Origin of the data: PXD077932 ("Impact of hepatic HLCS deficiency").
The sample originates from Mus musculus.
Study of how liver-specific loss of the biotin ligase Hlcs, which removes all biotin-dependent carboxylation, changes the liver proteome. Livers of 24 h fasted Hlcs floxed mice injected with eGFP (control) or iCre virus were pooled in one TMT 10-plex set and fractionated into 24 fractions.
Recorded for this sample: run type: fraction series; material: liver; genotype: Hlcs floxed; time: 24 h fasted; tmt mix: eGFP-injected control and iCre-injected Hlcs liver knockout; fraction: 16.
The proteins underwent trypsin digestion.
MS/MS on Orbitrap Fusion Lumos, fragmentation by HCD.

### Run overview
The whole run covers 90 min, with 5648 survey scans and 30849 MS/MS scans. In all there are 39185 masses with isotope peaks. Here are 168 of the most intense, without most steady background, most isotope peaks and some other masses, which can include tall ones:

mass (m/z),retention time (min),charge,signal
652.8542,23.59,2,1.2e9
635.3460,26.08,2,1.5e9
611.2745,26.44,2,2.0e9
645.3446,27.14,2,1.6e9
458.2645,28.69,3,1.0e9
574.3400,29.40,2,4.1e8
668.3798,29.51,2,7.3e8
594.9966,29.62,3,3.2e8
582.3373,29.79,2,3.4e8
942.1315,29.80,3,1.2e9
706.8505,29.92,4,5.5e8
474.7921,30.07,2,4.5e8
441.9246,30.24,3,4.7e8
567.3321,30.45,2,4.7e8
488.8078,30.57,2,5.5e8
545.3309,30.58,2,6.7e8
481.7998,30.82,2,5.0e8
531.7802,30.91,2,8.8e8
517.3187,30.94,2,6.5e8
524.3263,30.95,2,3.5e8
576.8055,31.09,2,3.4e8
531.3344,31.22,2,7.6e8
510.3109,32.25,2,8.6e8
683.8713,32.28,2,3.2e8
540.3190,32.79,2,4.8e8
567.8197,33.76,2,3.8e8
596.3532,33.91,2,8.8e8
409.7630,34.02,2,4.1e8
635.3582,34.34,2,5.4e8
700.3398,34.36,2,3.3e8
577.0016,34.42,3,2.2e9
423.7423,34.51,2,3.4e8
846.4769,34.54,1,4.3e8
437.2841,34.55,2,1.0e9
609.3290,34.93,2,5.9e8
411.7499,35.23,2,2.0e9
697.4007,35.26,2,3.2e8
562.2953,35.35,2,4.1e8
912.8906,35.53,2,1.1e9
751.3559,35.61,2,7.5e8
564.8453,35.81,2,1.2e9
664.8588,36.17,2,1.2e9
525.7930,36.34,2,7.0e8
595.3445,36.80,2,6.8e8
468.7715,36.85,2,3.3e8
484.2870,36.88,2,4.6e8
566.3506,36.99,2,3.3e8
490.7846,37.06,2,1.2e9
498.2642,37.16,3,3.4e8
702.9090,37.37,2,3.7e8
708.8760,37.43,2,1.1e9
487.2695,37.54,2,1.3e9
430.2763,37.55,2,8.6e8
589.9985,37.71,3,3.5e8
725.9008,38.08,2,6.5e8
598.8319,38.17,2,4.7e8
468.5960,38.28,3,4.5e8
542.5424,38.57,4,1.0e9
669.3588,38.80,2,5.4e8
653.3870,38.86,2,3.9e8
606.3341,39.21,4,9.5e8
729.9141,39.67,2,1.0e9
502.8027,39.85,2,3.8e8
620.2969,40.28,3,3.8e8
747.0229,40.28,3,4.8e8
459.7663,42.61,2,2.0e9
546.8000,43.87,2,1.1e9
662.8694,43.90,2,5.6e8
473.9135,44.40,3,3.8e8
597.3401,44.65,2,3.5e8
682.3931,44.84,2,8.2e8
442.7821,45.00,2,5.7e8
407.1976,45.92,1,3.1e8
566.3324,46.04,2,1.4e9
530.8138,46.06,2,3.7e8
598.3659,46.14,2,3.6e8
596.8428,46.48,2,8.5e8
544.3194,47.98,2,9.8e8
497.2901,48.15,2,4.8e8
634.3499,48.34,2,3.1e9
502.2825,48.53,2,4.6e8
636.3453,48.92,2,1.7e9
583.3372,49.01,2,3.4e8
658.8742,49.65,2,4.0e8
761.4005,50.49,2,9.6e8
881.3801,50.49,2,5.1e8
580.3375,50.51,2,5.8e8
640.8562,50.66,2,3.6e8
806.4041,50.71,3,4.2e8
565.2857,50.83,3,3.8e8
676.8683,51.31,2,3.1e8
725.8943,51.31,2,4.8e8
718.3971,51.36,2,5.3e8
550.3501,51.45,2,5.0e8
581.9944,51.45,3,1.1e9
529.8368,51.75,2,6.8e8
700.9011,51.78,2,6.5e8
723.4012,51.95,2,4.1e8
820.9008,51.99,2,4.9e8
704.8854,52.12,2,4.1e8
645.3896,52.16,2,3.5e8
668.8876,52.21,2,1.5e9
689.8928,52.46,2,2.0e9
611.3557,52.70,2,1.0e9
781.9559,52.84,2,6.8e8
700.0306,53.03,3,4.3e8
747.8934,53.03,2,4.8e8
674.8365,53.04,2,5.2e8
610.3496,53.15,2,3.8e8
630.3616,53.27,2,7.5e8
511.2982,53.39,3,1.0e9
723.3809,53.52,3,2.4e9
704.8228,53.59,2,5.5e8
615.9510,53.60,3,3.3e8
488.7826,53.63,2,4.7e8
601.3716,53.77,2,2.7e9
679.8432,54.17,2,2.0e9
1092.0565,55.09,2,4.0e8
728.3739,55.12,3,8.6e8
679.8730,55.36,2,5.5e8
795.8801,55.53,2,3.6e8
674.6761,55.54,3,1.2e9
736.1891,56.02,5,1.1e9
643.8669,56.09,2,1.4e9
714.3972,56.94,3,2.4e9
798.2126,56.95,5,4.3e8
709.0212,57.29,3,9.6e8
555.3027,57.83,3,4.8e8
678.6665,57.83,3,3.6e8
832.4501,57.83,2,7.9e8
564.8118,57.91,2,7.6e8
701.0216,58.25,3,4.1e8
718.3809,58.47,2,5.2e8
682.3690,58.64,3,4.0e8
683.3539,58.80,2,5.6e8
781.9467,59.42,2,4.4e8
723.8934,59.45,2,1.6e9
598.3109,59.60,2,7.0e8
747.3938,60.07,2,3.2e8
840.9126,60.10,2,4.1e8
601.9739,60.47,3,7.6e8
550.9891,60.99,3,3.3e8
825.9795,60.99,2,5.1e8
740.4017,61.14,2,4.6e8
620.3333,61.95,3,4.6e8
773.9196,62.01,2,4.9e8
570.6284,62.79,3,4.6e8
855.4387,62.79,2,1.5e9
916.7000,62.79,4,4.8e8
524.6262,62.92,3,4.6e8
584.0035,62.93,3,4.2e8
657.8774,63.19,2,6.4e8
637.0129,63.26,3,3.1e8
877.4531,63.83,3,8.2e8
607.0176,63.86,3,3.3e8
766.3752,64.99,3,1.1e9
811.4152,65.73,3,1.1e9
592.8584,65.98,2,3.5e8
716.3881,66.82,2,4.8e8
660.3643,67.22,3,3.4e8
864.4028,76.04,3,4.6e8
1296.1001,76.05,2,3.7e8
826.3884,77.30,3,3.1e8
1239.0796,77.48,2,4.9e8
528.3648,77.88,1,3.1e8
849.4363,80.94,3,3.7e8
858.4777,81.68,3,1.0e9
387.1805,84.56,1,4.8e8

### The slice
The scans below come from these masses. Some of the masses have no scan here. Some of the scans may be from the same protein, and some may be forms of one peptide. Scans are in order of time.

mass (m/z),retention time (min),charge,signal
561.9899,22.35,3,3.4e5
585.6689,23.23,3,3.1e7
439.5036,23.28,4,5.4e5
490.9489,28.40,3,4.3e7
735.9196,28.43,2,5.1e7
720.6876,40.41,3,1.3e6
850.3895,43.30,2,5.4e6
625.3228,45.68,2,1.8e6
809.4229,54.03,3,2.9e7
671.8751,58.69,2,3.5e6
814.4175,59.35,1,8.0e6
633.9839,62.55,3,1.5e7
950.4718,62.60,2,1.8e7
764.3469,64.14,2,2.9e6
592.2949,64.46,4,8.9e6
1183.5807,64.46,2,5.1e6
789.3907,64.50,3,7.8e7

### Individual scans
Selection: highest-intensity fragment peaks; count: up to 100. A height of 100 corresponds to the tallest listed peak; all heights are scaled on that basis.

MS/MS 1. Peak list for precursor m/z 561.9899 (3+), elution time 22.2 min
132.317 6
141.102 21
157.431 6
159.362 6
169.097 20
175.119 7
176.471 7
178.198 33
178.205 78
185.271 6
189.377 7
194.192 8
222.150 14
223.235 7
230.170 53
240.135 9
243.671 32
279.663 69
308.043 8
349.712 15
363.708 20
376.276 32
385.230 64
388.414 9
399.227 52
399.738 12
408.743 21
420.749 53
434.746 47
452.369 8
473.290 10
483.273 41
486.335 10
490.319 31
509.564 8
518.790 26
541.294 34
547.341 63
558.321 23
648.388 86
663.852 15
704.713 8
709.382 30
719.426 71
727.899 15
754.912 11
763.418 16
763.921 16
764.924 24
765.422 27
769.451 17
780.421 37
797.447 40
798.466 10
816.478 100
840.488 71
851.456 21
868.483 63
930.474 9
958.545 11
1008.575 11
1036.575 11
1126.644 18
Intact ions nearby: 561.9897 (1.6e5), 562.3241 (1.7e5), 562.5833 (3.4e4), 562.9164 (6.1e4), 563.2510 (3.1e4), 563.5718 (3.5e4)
Potential peptides:
- [+229.1629]-GRDPAAAPATGNK[+229.1629] - 0.99
Protein: 2-oxoglutarate dehydrogenase complex component E1 (Ogdh, Q60597)
Peak assignments:
  376.276 y1
  490.319 y2
  547.341 y3
  648.388 y4
  719.426 y5
  816.478 y6
  408.743 y6++
  958.545 y8
  1126.644 y10
  222.150 b2++
  558.321 b3
  279.663 b3++
  363.708 b5++
  797.447 b6
  399.227 b6++
  868.483 b7
  434.746 b7++
  483.273 b8++
  1036.575 b9
  518.790 b9++
  473.290 y2-NH3
  798.466 y6-H2O
  399.738 y6-H2O++
  541.294 b3-NH3
  709.382 b5-NH3
  780.421 b6-NH3
  851.456 b7-NH3
  769.451 a6
  840.488 a7
  1008.575 a9
  141.102 int. PA-CO
  169.097 int. PA
  240.135 int. PAA
  230.170 whole tag

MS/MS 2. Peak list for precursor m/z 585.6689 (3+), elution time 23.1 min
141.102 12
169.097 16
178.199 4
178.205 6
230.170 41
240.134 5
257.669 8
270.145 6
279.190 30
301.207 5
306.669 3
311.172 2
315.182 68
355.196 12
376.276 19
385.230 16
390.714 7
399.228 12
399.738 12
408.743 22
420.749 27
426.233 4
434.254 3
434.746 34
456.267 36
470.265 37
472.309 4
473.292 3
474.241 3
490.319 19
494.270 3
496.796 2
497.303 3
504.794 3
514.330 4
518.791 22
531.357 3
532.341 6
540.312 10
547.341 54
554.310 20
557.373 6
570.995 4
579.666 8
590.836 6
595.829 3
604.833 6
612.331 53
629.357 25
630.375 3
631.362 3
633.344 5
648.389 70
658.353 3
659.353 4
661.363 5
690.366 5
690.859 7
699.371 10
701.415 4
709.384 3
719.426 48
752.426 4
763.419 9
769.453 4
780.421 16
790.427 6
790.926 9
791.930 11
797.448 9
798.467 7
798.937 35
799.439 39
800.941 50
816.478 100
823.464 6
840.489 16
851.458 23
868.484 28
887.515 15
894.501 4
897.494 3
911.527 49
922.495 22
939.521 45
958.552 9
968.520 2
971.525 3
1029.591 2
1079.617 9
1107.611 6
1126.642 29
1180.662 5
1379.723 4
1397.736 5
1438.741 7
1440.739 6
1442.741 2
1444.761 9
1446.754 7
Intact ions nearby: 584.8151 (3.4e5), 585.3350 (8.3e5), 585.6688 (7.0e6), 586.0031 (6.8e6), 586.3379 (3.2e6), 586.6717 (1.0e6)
Compared with scan 1, the neutral mass is about 71.04 Da heavier. Recurring here: scan 1's y2, y3, y4, y5, y6, y6++, y8 and y10. Shifted by that mass, divided by the ion's charge: scan 1's b2++ to 257.669 (b3++ here), b3 to 629.357 (b4 here), b3++ to 315.182 (b4++ here), b5++ to 399.228 (b6++ here), b6 to 868.484 (b7 here).
Potential peptides:
- [+229.1629]-AGRDPAAAPATGNK[+229.1629] - 0.99
Protein: 2-oxoglutarate dehydrogenase complex component E1 (Ogdh, Q60597)
Peak assignments:
  376.276 y1
  490.319 y2
  547.341 y3
  648.389 y4
  719.426 y5
  816.478 y6
  408.743 y6++
  887.515 y7
  958.552 y8
  1029.591 y9
  1126.642 y10
  301.207 b1
  514.330 b3
  257.669 b3++
  629.357 b4
  315.182 b4++
  797.448 b6
  399.228 b6++
  868.484 b7
  434.746 b7++
  939.521 b8
  470.265 b8++
  518.791 b9++
  1107.611 b10
  554.310 b10++
  604.833 b11++
  633.344 b12++
  1379.723 b13
  690.366 b13++
  472.309 y2-H2O
  473.292 y2-NH3
  630.375 y4-H2O
  631.362 y4-NH3
  701.415 y5-H2O
  798.467 y6-H2O
  399.738 y6-H2O++
  497.303 b3-NH3
  612.331 b4-NH3
  306.669 b4-NH3++
  709.384 b5-NH3
  355.196 b5-NH3++
  780.421 b6-NH3
  390.714 b6-NH3++
  851.458 b7-NH3
  426.233 b7-NH3++
  922.495 b8-NH3
  595.829 b11-H2O++
  769.453 a6
  840.489 a7
  911.527 a8
  1079.617 a10
  579.666 prec-H2O+++
  141.102 int. PA-CO
  169.097 int. PA
  240.134 int. PAA
  270.145 int. PAT
  311.172 int. PAAA
  230.170 whole tag

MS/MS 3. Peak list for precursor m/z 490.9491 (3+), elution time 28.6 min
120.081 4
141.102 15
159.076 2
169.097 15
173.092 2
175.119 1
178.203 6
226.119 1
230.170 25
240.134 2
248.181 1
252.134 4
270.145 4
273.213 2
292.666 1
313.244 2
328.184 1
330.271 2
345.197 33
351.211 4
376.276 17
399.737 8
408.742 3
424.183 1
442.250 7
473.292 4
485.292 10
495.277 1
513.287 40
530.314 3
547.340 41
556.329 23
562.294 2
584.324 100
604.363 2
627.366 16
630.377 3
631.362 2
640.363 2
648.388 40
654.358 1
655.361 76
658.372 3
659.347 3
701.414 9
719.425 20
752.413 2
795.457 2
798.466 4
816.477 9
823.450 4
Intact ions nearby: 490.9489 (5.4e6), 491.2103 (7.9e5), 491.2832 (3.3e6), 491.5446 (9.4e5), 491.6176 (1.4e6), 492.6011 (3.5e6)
Against scan 1, the neutral mass is about 213.12 Da lighter. The peaks in common include scan 1's y1, y3, y4, y5, y6 and y6++. Moved by the same mass: that scan's b3 to 345.197 (b1 here), b6 to 584.324 (b4 here), b7 to 655.361 (b5 here), b9 to 823.450 (b7 here).
Potential peptides:
- [+229.1629]-DPAAAPATGNK[+229.1629] - 0.99
Protein: 2-oxoglutarate dehydrogenase complex component E1 (Ogdh, Q60597)
Peak assignments:
  376.276 y1
  547.340 y3
  648.388 y4
  719.425 y5
  816.477 y6
  408.742 y6++
  345.197 b1
  442.250 b2
  513.287 b3
  584.324 b4
  655.361 b5
  752.413 b6
  823.450 b7
  473.292 y2-NH3
  530.314 y3-NH3
  630.377 y4-H2O
  631.362 y4-NH3
  701.414 y5-H2O
  351.211 y5-H2O++
  798.466 y6-H2O
  399.737 y6-H2O++
  495.277 b3-H2O
  485.292 a3
  556.329 a4
  627.366 a5
  795.457 a7
  141.102 int. PA-CO
  159.076 int. TG
  169.097 int. PA
  173.092 int. AT
  240.134 int. PAA
  252.134 int. PAT-H2O
  270.145 int. PAT
  230.170 whole tag

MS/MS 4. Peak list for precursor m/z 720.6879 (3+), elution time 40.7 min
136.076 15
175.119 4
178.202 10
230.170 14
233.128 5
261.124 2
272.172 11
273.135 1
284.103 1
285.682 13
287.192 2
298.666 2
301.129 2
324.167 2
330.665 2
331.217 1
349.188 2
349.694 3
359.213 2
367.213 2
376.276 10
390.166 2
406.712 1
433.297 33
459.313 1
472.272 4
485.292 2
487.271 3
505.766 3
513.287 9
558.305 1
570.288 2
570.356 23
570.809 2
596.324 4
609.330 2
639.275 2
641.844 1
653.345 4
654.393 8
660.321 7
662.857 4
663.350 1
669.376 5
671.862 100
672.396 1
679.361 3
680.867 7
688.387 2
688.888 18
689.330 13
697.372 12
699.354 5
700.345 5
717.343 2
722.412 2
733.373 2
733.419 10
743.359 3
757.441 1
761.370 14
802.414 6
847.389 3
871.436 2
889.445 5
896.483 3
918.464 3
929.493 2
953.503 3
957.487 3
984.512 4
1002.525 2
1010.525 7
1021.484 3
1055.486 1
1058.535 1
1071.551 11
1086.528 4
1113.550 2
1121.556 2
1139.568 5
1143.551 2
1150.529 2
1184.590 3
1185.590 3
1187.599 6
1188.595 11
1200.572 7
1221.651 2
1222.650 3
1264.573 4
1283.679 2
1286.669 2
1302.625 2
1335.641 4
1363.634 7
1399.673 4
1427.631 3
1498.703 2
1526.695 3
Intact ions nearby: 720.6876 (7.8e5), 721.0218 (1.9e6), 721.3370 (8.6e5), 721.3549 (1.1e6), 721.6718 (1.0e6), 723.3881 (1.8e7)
Potential peptides:
- [+229.1629]-GPEM[+15.9949]TPYEGGYYHGK[+229.1629] - 0.99
Protein: Ubiquitin-conjugating enzyme E2 J2 (Ube2j2, Q6P073)
Peak assignments:
  376.276 y1
  433.297 y2
  570.356 y3
  285.682 y3++
  733.419 y4
  367.213 y4++
  896.483 y5
  953.503 y6
  1010.525 y7
  505.766 y7++
  1139.568 y8
  570.288 y8++
  1302.625 y9
  1399.673 y10
  700.345 y10++
  287.192 b1
  513.287 b3
  660.321 b4
  761.370 b5
  1021.484 b7
  1150.529 b8
  1264.573 b10
  1427.631 b11
  1121.556 y8-H2O
  596.324 b4-CH4SO
  697.372 b5-CH4SO
  743.359 b5-H2O
  957.487 b7-CH4SO
  1086.528 b8-CH4SO
  1143.551 b9-CH4SO
  1200.572 b10-CH4SO
  1363.634 b11-CH4SO
  1526.695 b12-CH4SO
  485.292 a3
  733.373 a5
  699.354 prec-CH4SO+++
  390.166 int. PYE
  136.076 Y immonium
  230.170 whole tag

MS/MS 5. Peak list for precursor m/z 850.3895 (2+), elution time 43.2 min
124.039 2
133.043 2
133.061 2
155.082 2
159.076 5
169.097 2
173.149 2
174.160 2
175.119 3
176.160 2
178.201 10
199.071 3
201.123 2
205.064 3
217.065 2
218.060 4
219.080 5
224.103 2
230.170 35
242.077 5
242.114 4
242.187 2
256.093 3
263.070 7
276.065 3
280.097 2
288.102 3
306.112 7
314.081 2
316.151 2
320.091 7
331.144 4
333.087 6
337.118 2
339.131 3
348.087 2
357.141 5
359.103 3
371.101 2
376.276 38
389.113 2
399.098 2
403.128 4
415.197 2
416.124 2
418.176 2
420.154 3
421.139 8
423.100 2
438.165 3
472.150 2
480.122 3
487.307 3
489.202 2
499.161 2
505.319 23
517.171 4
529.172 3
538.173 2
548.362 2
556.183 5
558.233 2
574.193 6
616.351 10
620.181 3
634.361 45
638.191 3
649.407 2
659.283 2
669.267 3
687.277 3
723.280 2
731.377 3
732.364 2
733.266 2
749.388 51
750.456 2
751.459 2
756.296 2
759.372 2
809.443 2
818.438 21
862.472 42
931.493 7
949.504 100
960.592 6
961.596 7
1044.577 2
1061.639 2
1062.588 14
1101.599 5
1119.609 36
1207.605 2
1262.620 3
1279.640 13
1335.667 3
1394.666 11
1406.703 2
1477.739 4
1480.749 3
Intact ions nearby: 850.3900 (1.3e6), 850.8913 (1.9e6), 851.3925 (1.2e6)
Potential peptides:
- TGM[+15.9949]DC[+57.0215]GLSLDEEK[+229.1629] - 0.99
Protein: Translation initiation factor IF-2, mitochondrial (Mtif2, Q91YJ5)
Peak assignments:
  376.276 y1
  505.319 y2
  634.361 y3
  749.388 y4
  862.472 y5
  949.504 y6
  1062.588 y7
  1119.609 y8
  1279.640 y9
  1394.666 y10
  159.076 b2
  306.112 b3
  421.139 b4
  638.191 b6
  487.307 y2-H2O
  616.351 y3-H2O
  731.377 y4-H2O
  732.364 y4-NH3
  931.493 y6-H2O
  1044.577 y7-H2O
  1101.599 y8-H2O
  1262.620 y9-NH3
  242.114 b3-CH4SO
  288.102 b3-H2O
  357.141 b4-CH4SO
  403.128 b4-H2O
  517.171 b5-CH4SO
  574.193 b6-CH4SO
  620.181 b6-H2O
  687.277 b7-CH4SO
  733.266 b7-H2O
  201.123 int. LS
  205.064 int. GM[+15.9949]
  218.060 int. C[+57.0215]G
  263.070 int. M[+15.9949]D
  276.065 int. DC[+57.0215]
  316.151 int. SLD
  320.091 int. GM[+15.9949]D
  331.144 int. C[+57.0215]GL
  333.087 int. DC[+57.0215]G
  418.176 int. C[+57.0215]GLS
  423.100 int. M[+15.9949]DC[+57.0215]
  480.122 int. GM[+15.9949]DC[+57.0215]
  133.043 C(cam) immonium
  230.170 whole tag

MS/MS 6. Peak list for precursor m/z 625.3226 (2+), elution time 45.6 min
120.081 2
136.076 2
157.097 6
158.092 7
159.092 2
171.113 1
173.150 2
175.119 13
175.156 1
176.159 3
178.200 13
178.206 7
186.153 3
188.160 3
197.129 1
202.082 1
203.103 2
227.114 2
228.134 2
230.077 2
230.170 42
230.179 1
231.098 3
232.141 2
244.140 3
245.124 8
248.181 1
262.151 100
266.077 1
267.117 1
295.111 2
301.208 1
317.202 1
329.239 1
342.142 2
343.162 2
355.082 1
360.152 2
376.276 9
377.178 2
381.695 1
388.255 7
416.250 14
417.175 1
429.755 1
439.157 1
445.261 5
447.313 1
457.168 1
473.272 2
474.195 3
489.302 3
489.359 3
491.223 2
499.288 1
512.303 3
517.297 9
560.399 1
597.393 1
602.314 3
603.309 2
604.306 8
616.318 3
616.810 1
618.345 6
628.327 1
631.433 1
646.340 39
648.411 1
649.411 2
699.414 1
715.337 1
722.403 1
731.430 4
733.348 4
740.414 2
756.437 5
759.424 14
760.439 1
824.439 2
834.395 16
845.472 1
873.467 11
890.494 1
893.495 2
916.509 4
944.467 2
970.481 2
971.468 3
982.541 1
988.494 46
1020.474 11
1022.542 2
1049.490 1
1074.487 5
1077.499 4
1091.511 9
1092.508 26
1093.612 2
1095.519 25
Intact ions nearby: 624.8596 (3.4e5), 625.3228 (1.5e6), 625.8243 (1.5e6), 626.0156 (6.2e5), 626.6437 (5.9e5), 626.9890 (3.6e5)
Potential peptides:
- [+229.1629]-WTEINDSR - 0.99
Protein: FAST kinase domain-containing protein 4 (Tbrg4, Q91YM4)
Peak assignments:
  175.119 y1
  262.151 y2
  377.178 y3
  491.223 y4
  604.306 y5
  733.348 y6
  834.395 y7
  416.250 b1
  517.297 b2
  646.340 b3
  759.424 b4
  873.467 b5
  988.494 b6
  158.092 y1-NH3
  244.140 y2-H2O
  245.124 y2-NH3
  360.152 y3-NH3
  474.195 y4-NH3
  715.337 y6-H2O
  499.288 b2-H2O
  628.327 b3-H2O
  970.481 b6-H2O
  971.468 b6-NH3
  388.255 a1
  489.302 a2
  618.345 a3
  731.430 a4
  845.472 a5
  616.318 prec-H2O++
  616.810 prec-NH3++
  202.082 int. ND-CO
  203.103 int. TE-CO
  228.134 int. IN
  230.077 int. ND
  231.098 int. TE
  343.162 int. IND
  159.092 W immonium
  230.170 whole tag

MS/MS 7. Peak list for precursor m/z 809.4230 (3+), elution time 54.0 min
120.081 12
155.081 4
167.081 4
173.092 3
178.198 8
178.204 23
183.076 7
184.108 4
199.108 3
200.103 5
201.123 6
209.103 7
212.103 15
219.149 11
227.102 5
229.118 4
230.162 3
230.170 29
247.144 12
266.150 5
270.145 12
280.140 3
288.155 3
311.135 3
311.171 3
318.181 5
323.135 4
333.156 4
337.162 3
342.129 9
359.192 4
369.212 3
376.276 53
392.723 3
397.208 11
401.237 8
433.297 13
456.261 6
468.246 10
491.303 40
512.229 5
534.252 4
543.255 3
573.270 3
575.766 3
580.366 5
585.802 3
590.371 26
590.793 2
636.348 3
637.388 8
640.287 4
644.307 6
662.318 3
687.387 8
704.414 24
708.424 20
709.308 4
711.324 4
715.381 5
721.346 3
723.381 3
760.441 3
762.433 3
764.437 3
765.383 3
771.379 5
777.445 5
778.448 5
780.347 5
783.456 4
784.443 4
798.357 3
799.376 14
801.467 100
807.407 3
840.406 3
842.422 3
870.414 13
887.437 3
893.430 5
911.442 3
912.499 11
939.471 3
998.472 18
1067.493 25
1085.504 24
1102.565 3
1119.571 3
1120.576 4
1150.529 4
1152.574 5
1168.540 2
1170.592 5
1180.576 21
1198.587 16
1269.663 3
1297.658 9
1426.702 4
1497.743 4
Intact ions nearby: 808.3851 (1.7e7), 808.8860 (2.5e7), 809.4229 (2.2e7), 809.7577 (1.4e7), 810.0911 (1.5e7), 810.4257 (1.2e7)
Potential peptides:
- SSLATMAHAQSLVEAQPNVDK[+229.1629] - 0.99
Protein: 2-oxoglutarate dehydrogenase complex component E1 (Ogdh, Q60597)
Peak assignments:
  376.276 y1
  491.303 y2
  590.371 y3
  704.414 y4
  801.467 y5
  401.237 y5++
  288.155 b3
  359.192 b4
  662.318 b7
  799.376 b8
  870.414 b9
  998.472 b10
  1085.504 b11
  543.255 b11++
  1198.587 b12
  1297.658 b13
  1426.702 b14
  1497.743 b15
  687.387 y4-NH3
  783.456 y5-H2O
  784.443 y5-NH3
  392.723 y5-NH3++
  912.499 y6-NH3
  456.261 y6-H2O++
  270.145 b3-H2O
  573.270 b6-H2O
  644.307 b7-H2O
  1067.493 b11-H2O
  534.252 b11-H2O++
  1180.576 b12-H2O
  590.793 b12-H2O++
  771.379 a8
  842.422 a9
  1170.592 a12
  1269.663 a13
  155.081 int. AT-H2O
  173.092 int. AT
  184.108 int. PN-CO
  200.103 int. AQ
  201.123 int. SL
  209.103 int. AH
  212.103 int. PN
  229.118 int. VE
  280.140 int. AHA
  311.171 int. PNV
  337.162 int. HAQ
  230.170 whole tag

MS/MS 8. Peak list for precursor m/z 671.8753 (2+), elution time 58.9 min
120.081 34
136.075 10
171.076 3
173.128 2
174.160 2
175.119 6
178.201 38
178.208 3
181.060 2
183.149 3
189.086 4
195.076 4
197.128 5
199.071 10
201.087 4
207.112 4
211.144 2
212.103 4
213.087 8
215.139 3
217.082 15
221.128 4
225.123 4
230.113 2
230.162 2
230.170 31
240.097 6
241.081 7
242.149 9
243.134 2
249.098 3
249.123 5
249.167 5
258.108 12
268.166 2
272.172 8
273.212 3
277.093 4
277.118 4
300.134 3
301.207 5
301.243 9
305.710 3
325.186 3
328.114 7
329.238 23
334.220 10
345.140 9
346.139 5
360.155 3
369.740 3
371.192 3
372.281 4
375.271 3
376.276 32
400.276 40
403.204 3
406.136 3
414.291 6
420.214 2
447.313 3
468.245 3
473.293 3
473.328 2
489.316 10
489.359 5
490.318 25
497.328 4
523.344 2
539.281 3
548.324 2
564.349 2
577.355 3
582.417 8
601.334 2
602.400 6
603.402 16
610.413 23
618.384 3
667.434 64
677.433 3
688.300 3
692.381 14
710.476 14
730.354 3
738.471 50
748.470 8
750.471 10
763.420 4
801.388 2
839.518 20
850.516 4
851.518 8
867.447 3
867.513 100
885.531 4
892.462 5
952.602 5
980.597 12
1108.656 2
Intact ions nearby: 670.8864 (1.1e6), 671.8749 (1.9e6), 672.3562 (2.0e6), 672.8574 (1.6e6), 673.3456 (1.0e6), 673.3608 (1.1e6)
Potential peptides:
- [+229.1629]-VAPLGAELQES - 0.99
Protein: Apolipoprotein A-I (Apoa1, Q00623)
Peak assignments:
  329.238 b1
  400.276 b2
  497.328 b3
  610.413 b4
  667.434 b5
  738.471 b6
  867.513 b7
  980.597 b8
  1108.656 b9
  217.082 y2-H2O
  345.140 y3-H2O
  301.243 a1
  372.281 a2
  582.417 a4
  710.476 a6
  839.518 a7
  952.602 a8
  240.097 int. GAE-H2O
  242.149 int. LGA
  258.108 int. GAE
  268.166 int. PLG
  371.192 int. ELQ
  468.245 int. PLGAE
  230.170 whole tag

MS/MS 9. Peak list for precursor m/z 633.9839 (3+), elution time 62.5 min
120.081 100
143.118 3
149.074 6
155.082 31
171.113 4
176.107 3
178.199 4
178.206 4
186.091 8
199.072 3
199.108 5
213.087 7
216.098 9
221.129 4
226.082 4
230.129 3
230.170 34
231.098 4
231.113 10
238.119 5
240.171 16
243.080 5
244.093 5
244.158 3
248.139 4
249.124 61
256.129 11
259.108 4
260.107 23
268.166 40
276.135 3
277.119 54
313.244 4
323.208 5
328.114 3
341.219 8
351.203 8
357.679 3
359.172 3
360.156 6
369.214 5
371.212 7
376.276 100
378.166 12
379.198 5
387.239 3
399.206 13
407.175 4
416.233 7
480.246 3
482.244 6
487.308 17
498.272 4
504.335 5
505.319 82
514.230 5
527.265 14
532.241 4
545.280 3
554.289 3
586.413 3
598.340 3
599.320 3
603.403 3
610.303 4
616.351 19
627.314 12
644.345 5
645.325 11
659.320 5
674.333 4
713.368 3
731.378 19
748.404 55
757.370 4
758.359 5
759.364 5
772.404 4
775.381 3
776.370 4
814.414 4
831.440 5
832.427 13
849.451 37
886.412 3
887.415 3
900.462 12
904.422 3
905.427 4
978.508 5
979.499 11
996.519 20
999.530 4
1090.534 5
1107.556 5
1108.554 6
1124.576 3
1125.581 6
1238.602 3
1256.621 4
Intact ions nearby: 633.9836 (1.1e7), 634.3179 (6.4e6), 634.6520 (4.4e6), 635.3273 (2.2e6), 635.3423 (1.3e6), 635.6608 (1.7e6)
Potential peptides:
- FETPGIMQFTNEEK[+229.1629] - 0.99
Protein: 2-oxoglutarate dehydrogenase complex component E1 (Ogdh, Q60597)
Peak assignments:
  376.276 y1
  505.319 y2
  748.404 y4
  849.451 y5
  996.519 y6
  1124.576 y7
  713.368 y10++
  277.119 b2
  378.166 b3
  532.241 b5
  645.325 b6
  776.370 b7
  904.422 b8
  487.308 y2-H2O
  244.158 y2-H2O++
  616.351 y3-H2O
  731.378 y4-NH3
  831.440 y5-H2O
  832.427 y5-NH3
  978.508 y6-H2O
  979.499 y6-NH3
  1107.556 y7-NH3
  1238.602 y8-NH3
  259.108 b2-H2O
  360.156 b3-H2O
  514.230 b5-H2O
  627.314 b6-H2O
  758.359 b7-H2O
  886.412 b8-H2O
  249.124 a2
  143.118 int. GI-CO
  155.082 int. PG
  171.113 int. GI
  199.108 int. TP
  213.087 int. ET-H2O
  216.098 int. TN
  226.082 int. NE-H2O
  231.098 int. ET
  238.119 int. TPG-H2O
  244.093 int. NE
  248.139 int. QF-CO
  256.129 int. TPG
  260.107 int. MQ
  268.166 int. PGI
  276.135 int. QF
  369.214 int. TPGI
  399.206 int. PGIM
  407.175 int. MQF
  527.265 int. PGIMQ
  674.333 int. PGIMQF
  120.081 F immonium
  230.170 whole tag
  905.427 b8 13C
  1108.554 y7-NH3 13C

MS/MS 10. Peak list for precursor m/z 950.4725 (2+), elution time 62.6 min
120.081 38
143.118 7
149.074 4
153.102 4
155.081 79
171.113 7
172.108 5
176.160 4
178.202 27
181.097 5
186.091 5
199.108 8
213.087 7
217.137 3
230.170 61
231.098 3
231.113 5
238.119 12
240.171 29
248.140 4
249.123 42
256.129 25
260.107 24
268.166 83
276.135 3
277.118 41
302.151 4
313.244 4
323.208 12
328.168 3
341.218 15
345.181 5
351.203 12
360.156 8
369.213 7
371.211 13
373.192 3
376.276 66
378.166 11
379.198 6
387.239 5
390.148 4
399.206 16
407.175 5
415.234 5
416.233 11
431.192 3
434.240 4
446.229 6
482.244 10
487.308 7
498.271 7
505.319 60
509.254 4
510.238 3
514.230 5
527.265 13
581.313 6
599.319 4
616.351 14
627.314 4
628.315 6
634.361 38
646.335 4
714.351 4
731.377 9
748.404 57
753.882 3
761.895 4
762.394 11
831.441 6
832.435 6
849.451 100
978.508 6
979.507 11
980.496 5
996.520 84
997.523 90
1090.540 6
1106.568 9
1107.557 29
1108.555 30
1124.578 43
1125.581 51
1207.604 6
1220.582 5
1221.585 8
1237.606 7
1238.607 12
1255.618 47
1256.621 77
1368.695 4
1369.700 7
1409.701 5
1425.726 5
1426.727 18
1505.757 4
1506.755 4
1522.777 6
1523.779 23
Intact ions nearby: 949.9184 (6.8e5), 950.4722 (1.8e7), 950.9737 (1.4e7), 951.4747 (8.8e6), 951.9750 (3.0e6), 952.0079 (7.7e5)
The same neutral mass as scan 9, at another charge and at about the same time. Recurring here: that scan's b2, b3, y1, y2, y4, y5, y6 and y7.
Potential peptides:
- FETPGIMQFTNEEK[+229.1629] - 0.99
Protein: 2-oxoglutarate dehydrogenase complex component E1 (Ogdh, Q60597)
Peak assignments:
  376.276 y1
  505.319 y2
  634.361 y3
  748.404 y4
  849.451 y5
  996.520 y6
  1124.578 y7
  1255.618 y8
  628.315 y8++
  1368.695 y9
  1425.726 y10
  1522.777 y11
  761.895 y11++
  277.118 b2
  378.166 b3
  487.308 y2-H2O
  616.351 y3-H2O
  731.377 y4-NH3
  831.441 y5-H2O
  978.508 y6-H2O
  1106.568 y7-H2O
  1107.557 y7-NH3
  1237.606 y8-H2O
  1505.757 y11-NH3
  360.156 b3-H2O
  514.230 b5-H2O
  627.314 b6-H2O
  249.123 a2
  143.118 int. GI-CO
  155.081 int. PG
  171.113 int. GI
  181.097 int. TP-H2O
  199.108 int. TP
  213.087 int. ET-H2O
  231.098 int. ET
  238.119 int. TPG-H2O
  248.140 int. QF-CO
  256.129 int. TPG
  260.107 int. MQ
  268.166 int. PGI
  276.135 int. QF
  302.151 int. GIM
  369.213 int. TPGI
  373.192 int. IMQ
  399.206 int. PGIM
  407.175 int. MQF
  527.265 int. PGIMQ
  120.081 F immonium
  230.170 whole tag
  997.523 y6 13C
  1108.555 y7-NH3 13C
  1125.581 y7 13C
  1369.700 y9 13C
  1506.755 y11-NH3 13C

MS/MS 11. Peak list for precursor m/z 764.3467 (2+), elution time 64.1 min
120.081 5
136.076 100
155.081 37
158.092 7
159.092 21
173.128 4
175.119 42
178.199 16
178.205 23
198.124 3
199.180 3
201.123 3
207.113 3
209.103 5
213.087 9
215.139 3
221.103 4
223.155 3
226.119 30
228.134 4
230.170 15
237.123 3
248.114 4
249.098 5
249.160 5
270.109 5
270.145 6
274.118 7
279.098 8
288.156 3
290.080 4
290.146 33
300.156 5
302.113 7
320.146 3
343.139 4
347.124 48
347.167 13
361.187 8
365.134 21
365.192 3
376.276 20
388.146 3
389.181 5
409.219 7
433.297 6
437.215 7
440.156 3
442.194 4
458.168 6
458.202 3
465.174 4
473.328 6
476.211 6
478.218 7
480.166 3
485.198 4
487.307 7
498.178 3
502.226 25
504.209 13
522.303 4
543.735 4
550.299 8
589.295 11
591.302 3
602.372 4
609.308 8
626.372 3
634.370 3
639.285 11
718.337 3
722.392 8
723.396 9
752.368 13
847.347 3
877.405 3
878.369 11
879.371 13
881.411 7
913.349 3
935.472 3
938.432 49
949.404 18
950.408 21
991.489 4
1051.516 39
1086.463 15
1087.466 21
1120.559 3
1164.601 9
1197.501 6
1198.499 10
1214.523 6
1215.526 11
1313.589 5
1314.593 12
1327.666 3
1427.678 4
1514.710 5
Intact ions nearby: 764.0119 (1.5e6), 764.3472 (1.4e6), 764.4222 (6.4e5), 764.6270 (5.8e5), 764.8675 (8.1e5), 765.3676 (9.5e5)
Potential peptides: not identified

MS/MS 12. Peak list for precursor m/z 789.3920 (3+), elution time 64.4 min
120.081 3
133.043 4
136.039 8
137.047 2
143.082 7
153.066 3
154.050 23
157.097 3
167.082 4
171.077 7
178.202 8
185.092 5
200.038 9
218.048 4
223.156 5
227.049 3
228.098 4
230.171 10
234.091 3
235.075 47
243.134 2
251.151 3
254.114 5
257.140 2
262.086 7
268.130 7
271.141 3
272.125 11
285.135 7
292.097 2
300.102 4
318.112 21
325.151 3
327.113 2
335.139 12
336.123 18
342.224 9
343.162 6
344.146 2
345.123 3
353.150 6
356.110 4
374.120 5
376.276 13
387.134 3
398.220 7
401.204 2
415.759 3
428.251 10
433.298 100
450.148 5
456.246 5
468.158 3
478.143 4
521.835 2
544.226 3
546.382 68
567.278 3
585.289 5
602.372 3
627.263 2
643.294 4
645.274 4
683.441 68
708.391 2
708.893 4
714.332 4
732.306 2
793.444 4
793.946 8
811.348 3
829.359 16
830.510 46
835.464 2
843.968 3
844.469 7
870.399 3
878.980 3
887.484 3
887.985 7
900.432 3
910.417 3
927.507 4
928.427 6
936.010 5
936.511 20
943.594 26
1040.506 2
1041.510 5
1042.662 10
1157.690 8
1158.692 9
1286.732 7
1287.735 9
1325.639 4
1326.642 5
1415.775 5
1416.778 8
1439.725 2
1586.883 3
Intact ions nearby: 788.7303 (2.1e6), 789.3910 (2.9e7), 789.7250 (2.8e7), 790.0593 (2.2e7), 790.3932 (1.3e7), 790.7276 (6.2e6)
Potential peptides:
- SM[+15.9949]TC[+57.0215]PSTGLEEDVLFHIGK[+229.1629] - 0.99
Protein: 2-oxoglutarate dehydrogenase complex component E1 (Ogdh, Q60597)
Peak assignments:
  376.276 y1
  433.298 y2
  546.382 y3
  683.441 y4
  342.224 y4++
  830.510 y5
  415.759 y5++
  943.594 y6
  1042.662 y7
  521.835 y7++
  1157.690 y8
  1286.732 y9
  1415.775 y10
  708.391 y10++
  793.444 y12++
  843.968 y13++
  887.484 y14++
  936.010 y15++
  235.075 b2
  336.123 b3
  171.077 b2-CH4SO
  272.125 b3-CH4SO
  318.112 b3-H2O
  478.143 b4-H2O
  157.097 int. PS-CO
  167.082 int. PS-H2O
  185.092 int. PS
  223.156 int. HI-CO
  234.091 int. TC[+57.0215]-CO
  243.134 int. LE
  251.151 int. HI
  257.140 int. FH-CO
  262.086 int. TC[+57.0215]
  285.135 int. FH
  327.113 int. C[+57.0215]PS-H2O
  343.162 int. PSTG
  344.146 int. EDV
  345.123 int. C[+57.0215]PS
  356.110 int. EED-H2O
  374.120 int. EED
  398.220 int. LFH
  401.204 int. TGLE
  456.246 int. PSTGL
  585.289 int. PSTGLE
  120.081 F immonium
  133.043 C(cam) immonium
  230.171 whole tag
  1158.692 y8 13C
  1287.735 y9 13C
  1416.778 y10 13C

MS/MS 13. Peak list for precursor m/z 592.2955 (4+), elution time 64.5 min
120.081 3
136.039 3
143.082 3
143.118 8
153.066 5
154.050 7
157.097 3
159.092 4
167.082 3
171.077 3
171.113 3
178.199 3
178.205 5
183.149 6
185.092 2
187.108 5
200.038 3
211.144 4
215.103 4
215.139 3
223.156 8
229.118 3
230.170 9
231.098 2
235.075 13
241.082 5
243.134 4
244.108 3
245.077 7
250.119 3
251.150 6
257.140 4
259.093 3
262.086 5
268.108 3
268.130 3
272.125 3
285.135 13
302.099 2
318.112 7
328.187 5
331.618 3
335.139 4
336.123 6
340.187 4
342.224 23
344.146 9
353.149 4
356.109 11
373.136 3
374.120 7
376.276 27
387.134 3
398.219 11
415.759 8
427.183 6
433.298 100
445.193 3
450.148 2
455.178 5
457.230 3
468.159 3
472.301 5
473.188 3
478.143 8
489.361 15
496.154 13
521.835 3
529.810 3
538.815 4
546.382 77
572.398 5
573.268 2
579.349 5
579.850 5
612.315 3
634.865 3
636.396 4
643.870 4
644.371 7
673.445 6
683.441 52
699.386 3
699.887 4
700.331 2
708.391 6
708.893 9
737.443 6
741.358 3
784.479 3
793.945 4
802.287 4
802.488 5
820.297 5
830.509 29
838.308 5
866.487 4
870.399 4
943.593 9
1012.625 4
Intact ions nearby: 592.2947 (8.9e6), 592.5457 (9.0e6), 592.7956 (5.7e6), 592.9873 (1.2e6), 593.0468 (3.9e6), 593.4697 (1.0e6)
The same neutral mass as scan 12, at another charge and at about the same time. Shared peaks include that scan's y3, y4, y4++, y5, y5++, y6, y7++ and y10++.
Potential peptides:
- SM[+15.9949]TC[+57.0215]PSTGLEEDVLFHIGK[+229.1629] - 0.99
Protein: 2-oxoglutarate dehydrogenase complex component E1 (Ogdh, Q60597)
Peak assignments:
  376.276 y1
  433.298 y2
  546.382 y3
  683.441 y4
  342.224 y4++
  830.509 y5
  415.759 y5++
  943.593 y6
  472.301 y6++
  521.835 y7++
  579.349 y8++
  643.870 y9++
  708.391 y10++
  235.075 b2
  336.123 b3
  496.154 b4
  838.308 b8
  634.865 y9-H2O++
  699.386 y10-H2O++
  171.077 b2-CH4SO
  272.125 b3-CH4SO
  318.112 b3-H2O
  478.143 b4-H2O
  820.297 b8-H2O
  468.159 a4
  143.118 int. GL-CO
  157.097 int. PS-CO
  167.082 int. PS-H2O
  171.113 int. GL
  185.092 int. PS
  187.108 int. DV-CO
  215.103 int. DV
  215.139 int. LE-CO
  223.156 int. HI-CO
  231.098 int. EE-CO
  241.082 int. EE-H2O
  243.134 int. LE
  245.077 int. ED
  251.150 int. HI
  257.140 int. FH-CO
  259.093 int. EE
  262.086 int. TC[+57.0215]
  285.135 int. FH
  328.187 int. DVL
  344.146 int. EDV
  356.109 int. EED-H2O
  374.120 int. EED
  398.219 int. LFH
  457.230 int. EDVL
  473.188 int. EEDV
  120.081 F immonium
  230.170 whole tag
  579.850 y8++ 13C
  699.887 y10-H2O++ 13C
  708.893 y10++ 13C

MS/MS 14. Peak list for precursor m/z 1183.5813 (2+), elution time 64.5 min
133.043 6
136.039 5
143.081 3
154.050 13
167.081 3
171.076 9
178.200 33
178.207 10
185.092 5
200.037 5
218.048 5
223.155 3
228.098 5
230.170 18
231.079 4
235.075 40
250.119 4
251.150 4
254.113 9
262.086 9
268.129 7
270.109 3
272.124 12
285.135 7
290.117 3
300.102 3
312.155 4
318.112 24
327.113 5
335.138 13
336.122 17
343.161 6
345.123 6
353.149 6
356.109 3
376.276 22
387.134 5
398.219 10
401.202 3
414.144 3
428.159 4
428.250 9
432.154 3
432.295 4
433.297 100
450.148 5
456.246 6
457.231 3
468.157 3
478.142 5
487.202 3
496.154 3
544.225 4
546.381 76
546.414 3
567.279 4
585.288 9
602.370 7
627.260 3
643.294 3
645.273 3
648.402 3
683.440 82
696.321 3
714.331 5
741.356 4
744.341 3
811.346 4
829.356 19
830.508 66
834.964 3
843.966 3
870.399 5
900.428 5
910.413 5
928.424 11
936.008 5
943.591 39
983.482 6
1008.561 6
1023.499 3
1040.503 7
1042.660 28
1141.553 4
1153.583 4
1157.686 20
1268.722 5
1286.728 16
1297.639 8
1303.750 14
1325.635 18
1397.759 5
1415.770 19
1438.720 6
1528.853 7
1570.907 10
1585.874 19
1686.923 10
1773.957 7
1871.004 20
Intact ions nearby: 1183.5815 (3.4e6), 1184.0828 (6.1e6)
Same neutral mass as scan 13, in a different charge state and at about the same time. The peaks in common include scan 13's b3, b4, y1, y2, y3, y4, y5 and y6.
Potential peptides:
- SM[+15.9949]TC[+57.0215]PSTGLEEDVLFHIGK[+229.1629] - 0.99
Protein: 2-oxoglutarate dehydrogenase complex component E1 (Ogdh, Q60597)
Peak assignments:
  376.276 y1
  433.297 y2
  546.381 y3
  683.440 y4
  830.508 y5
  943.591 y6
  1042.660 y7
  1157.686 y8
  1286.728 y9
  1415.770 y10
  1528.853 y11
  1585.874 y12
  1686.923 y13
  843.966 y13++
  1773.957 y14
  1871.004 y15
  936.008 y15++
  235.075 b2
  336.122 b3
  496.154 b4
  1268.722 y9-H2O
  1397.759 y10-H2O
  834.964 y13-H2O++
  171.076 b2-CH4SO
  272.124 b3-CH4SO
  318.112 b3-H2O
  432.154 b4-CH4SO
  478.142 b4-H2O
  468.157 a4
  167.081 int. PS-H2O
  185.092 int. PS
  223.155 int. HI-CO
  251.150 int. HI
  262.086 int. TC[+57.0215]
  285.135 int. FH
  327.113 int. C[+57.0215]PS-H2O
  343.161 int. PSTG
  345.123 int. C[+57.0215]PS
  398.219 int. LFH
  401.202 int. TGLE
  456.246 int. PSTGL
  457.231 int. EDVL
  487.202 int. LEED
  585.288 int. PSTGLE
  133.043 C(cam) immonium
  230.170 whole tag

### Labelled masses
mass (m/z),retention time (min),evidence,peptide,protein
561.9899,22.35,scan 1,[+229.1629]-GRDPAAAPATGNK[+229.1629],Ogdh
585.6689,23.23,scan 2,[+229.1629]-AGRDPAAAPATGNK[+229.1629],Ogdh
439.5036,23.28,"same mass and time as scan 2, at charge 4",[+229.1629]-AGRDPAAAPATGNK[+229.1629],Ogdh
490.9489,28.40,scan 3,[+229.1629]-DPAAAPATGNK[+229.1629],Ogdh
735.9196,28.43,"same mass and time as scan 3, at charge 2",[+229.1629]-DPAAAPATGNK[+229.1629],Ogdh
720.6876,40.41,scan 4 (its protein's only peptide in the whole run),[+229.1629]-GPEM[+15.9949]TPYEGGYYHGK[+229.1629],Ube2j2 (rests on one peptide)
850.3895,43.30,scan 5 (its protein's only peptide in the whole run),TGM[+15.9949]DC[+57.0215]GLSLDEEK[+229.1629],Mtif2 (rests on one peptide)
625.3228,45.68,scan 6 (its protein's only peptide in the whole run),[+229.1629]-WTEINDSR,Tbrg4 (rests on one peptide)
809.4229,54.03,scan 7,SSLATMAHAQSLVEAQPNVDK[+229.1629],Ogdh
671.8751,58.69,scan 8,[+229.1629]-VAPLGAELQES,Apoa1
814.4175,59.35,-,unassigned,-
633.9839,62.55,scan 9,FETPGIMQFTNEEK[+229.1629],Ogdh
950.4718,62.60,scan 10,FETPGIMQFTNEEK[+229.1629],Ogdh
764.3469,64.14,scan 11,unassigned,-
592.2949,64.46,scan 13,SM[+15.9949]TC[+57.0215]PSTGLEEDVLFHIGK[+229.1629],Ogdh
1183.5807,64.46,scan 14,SM[+15.9949]TC[+57.0215]PSTGLEEDVLFHIGK[+229.1629],Ogdh
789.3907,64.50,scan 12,SM[+15.9949]TC[+57.0215]PSTGLEEDVLFHIGK[+229.1629],Ogdh

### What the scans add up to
- Scans 1, 2, 3, 7, 9, 10, 12, 13 and 14: 6 peptides of 2-oxoglutarate dehydrogenase complex component E1 (Ogdh, Q60597). These scans cover residues 102-122, 238-251, 601-619 and 986-999 of its 1023 residues.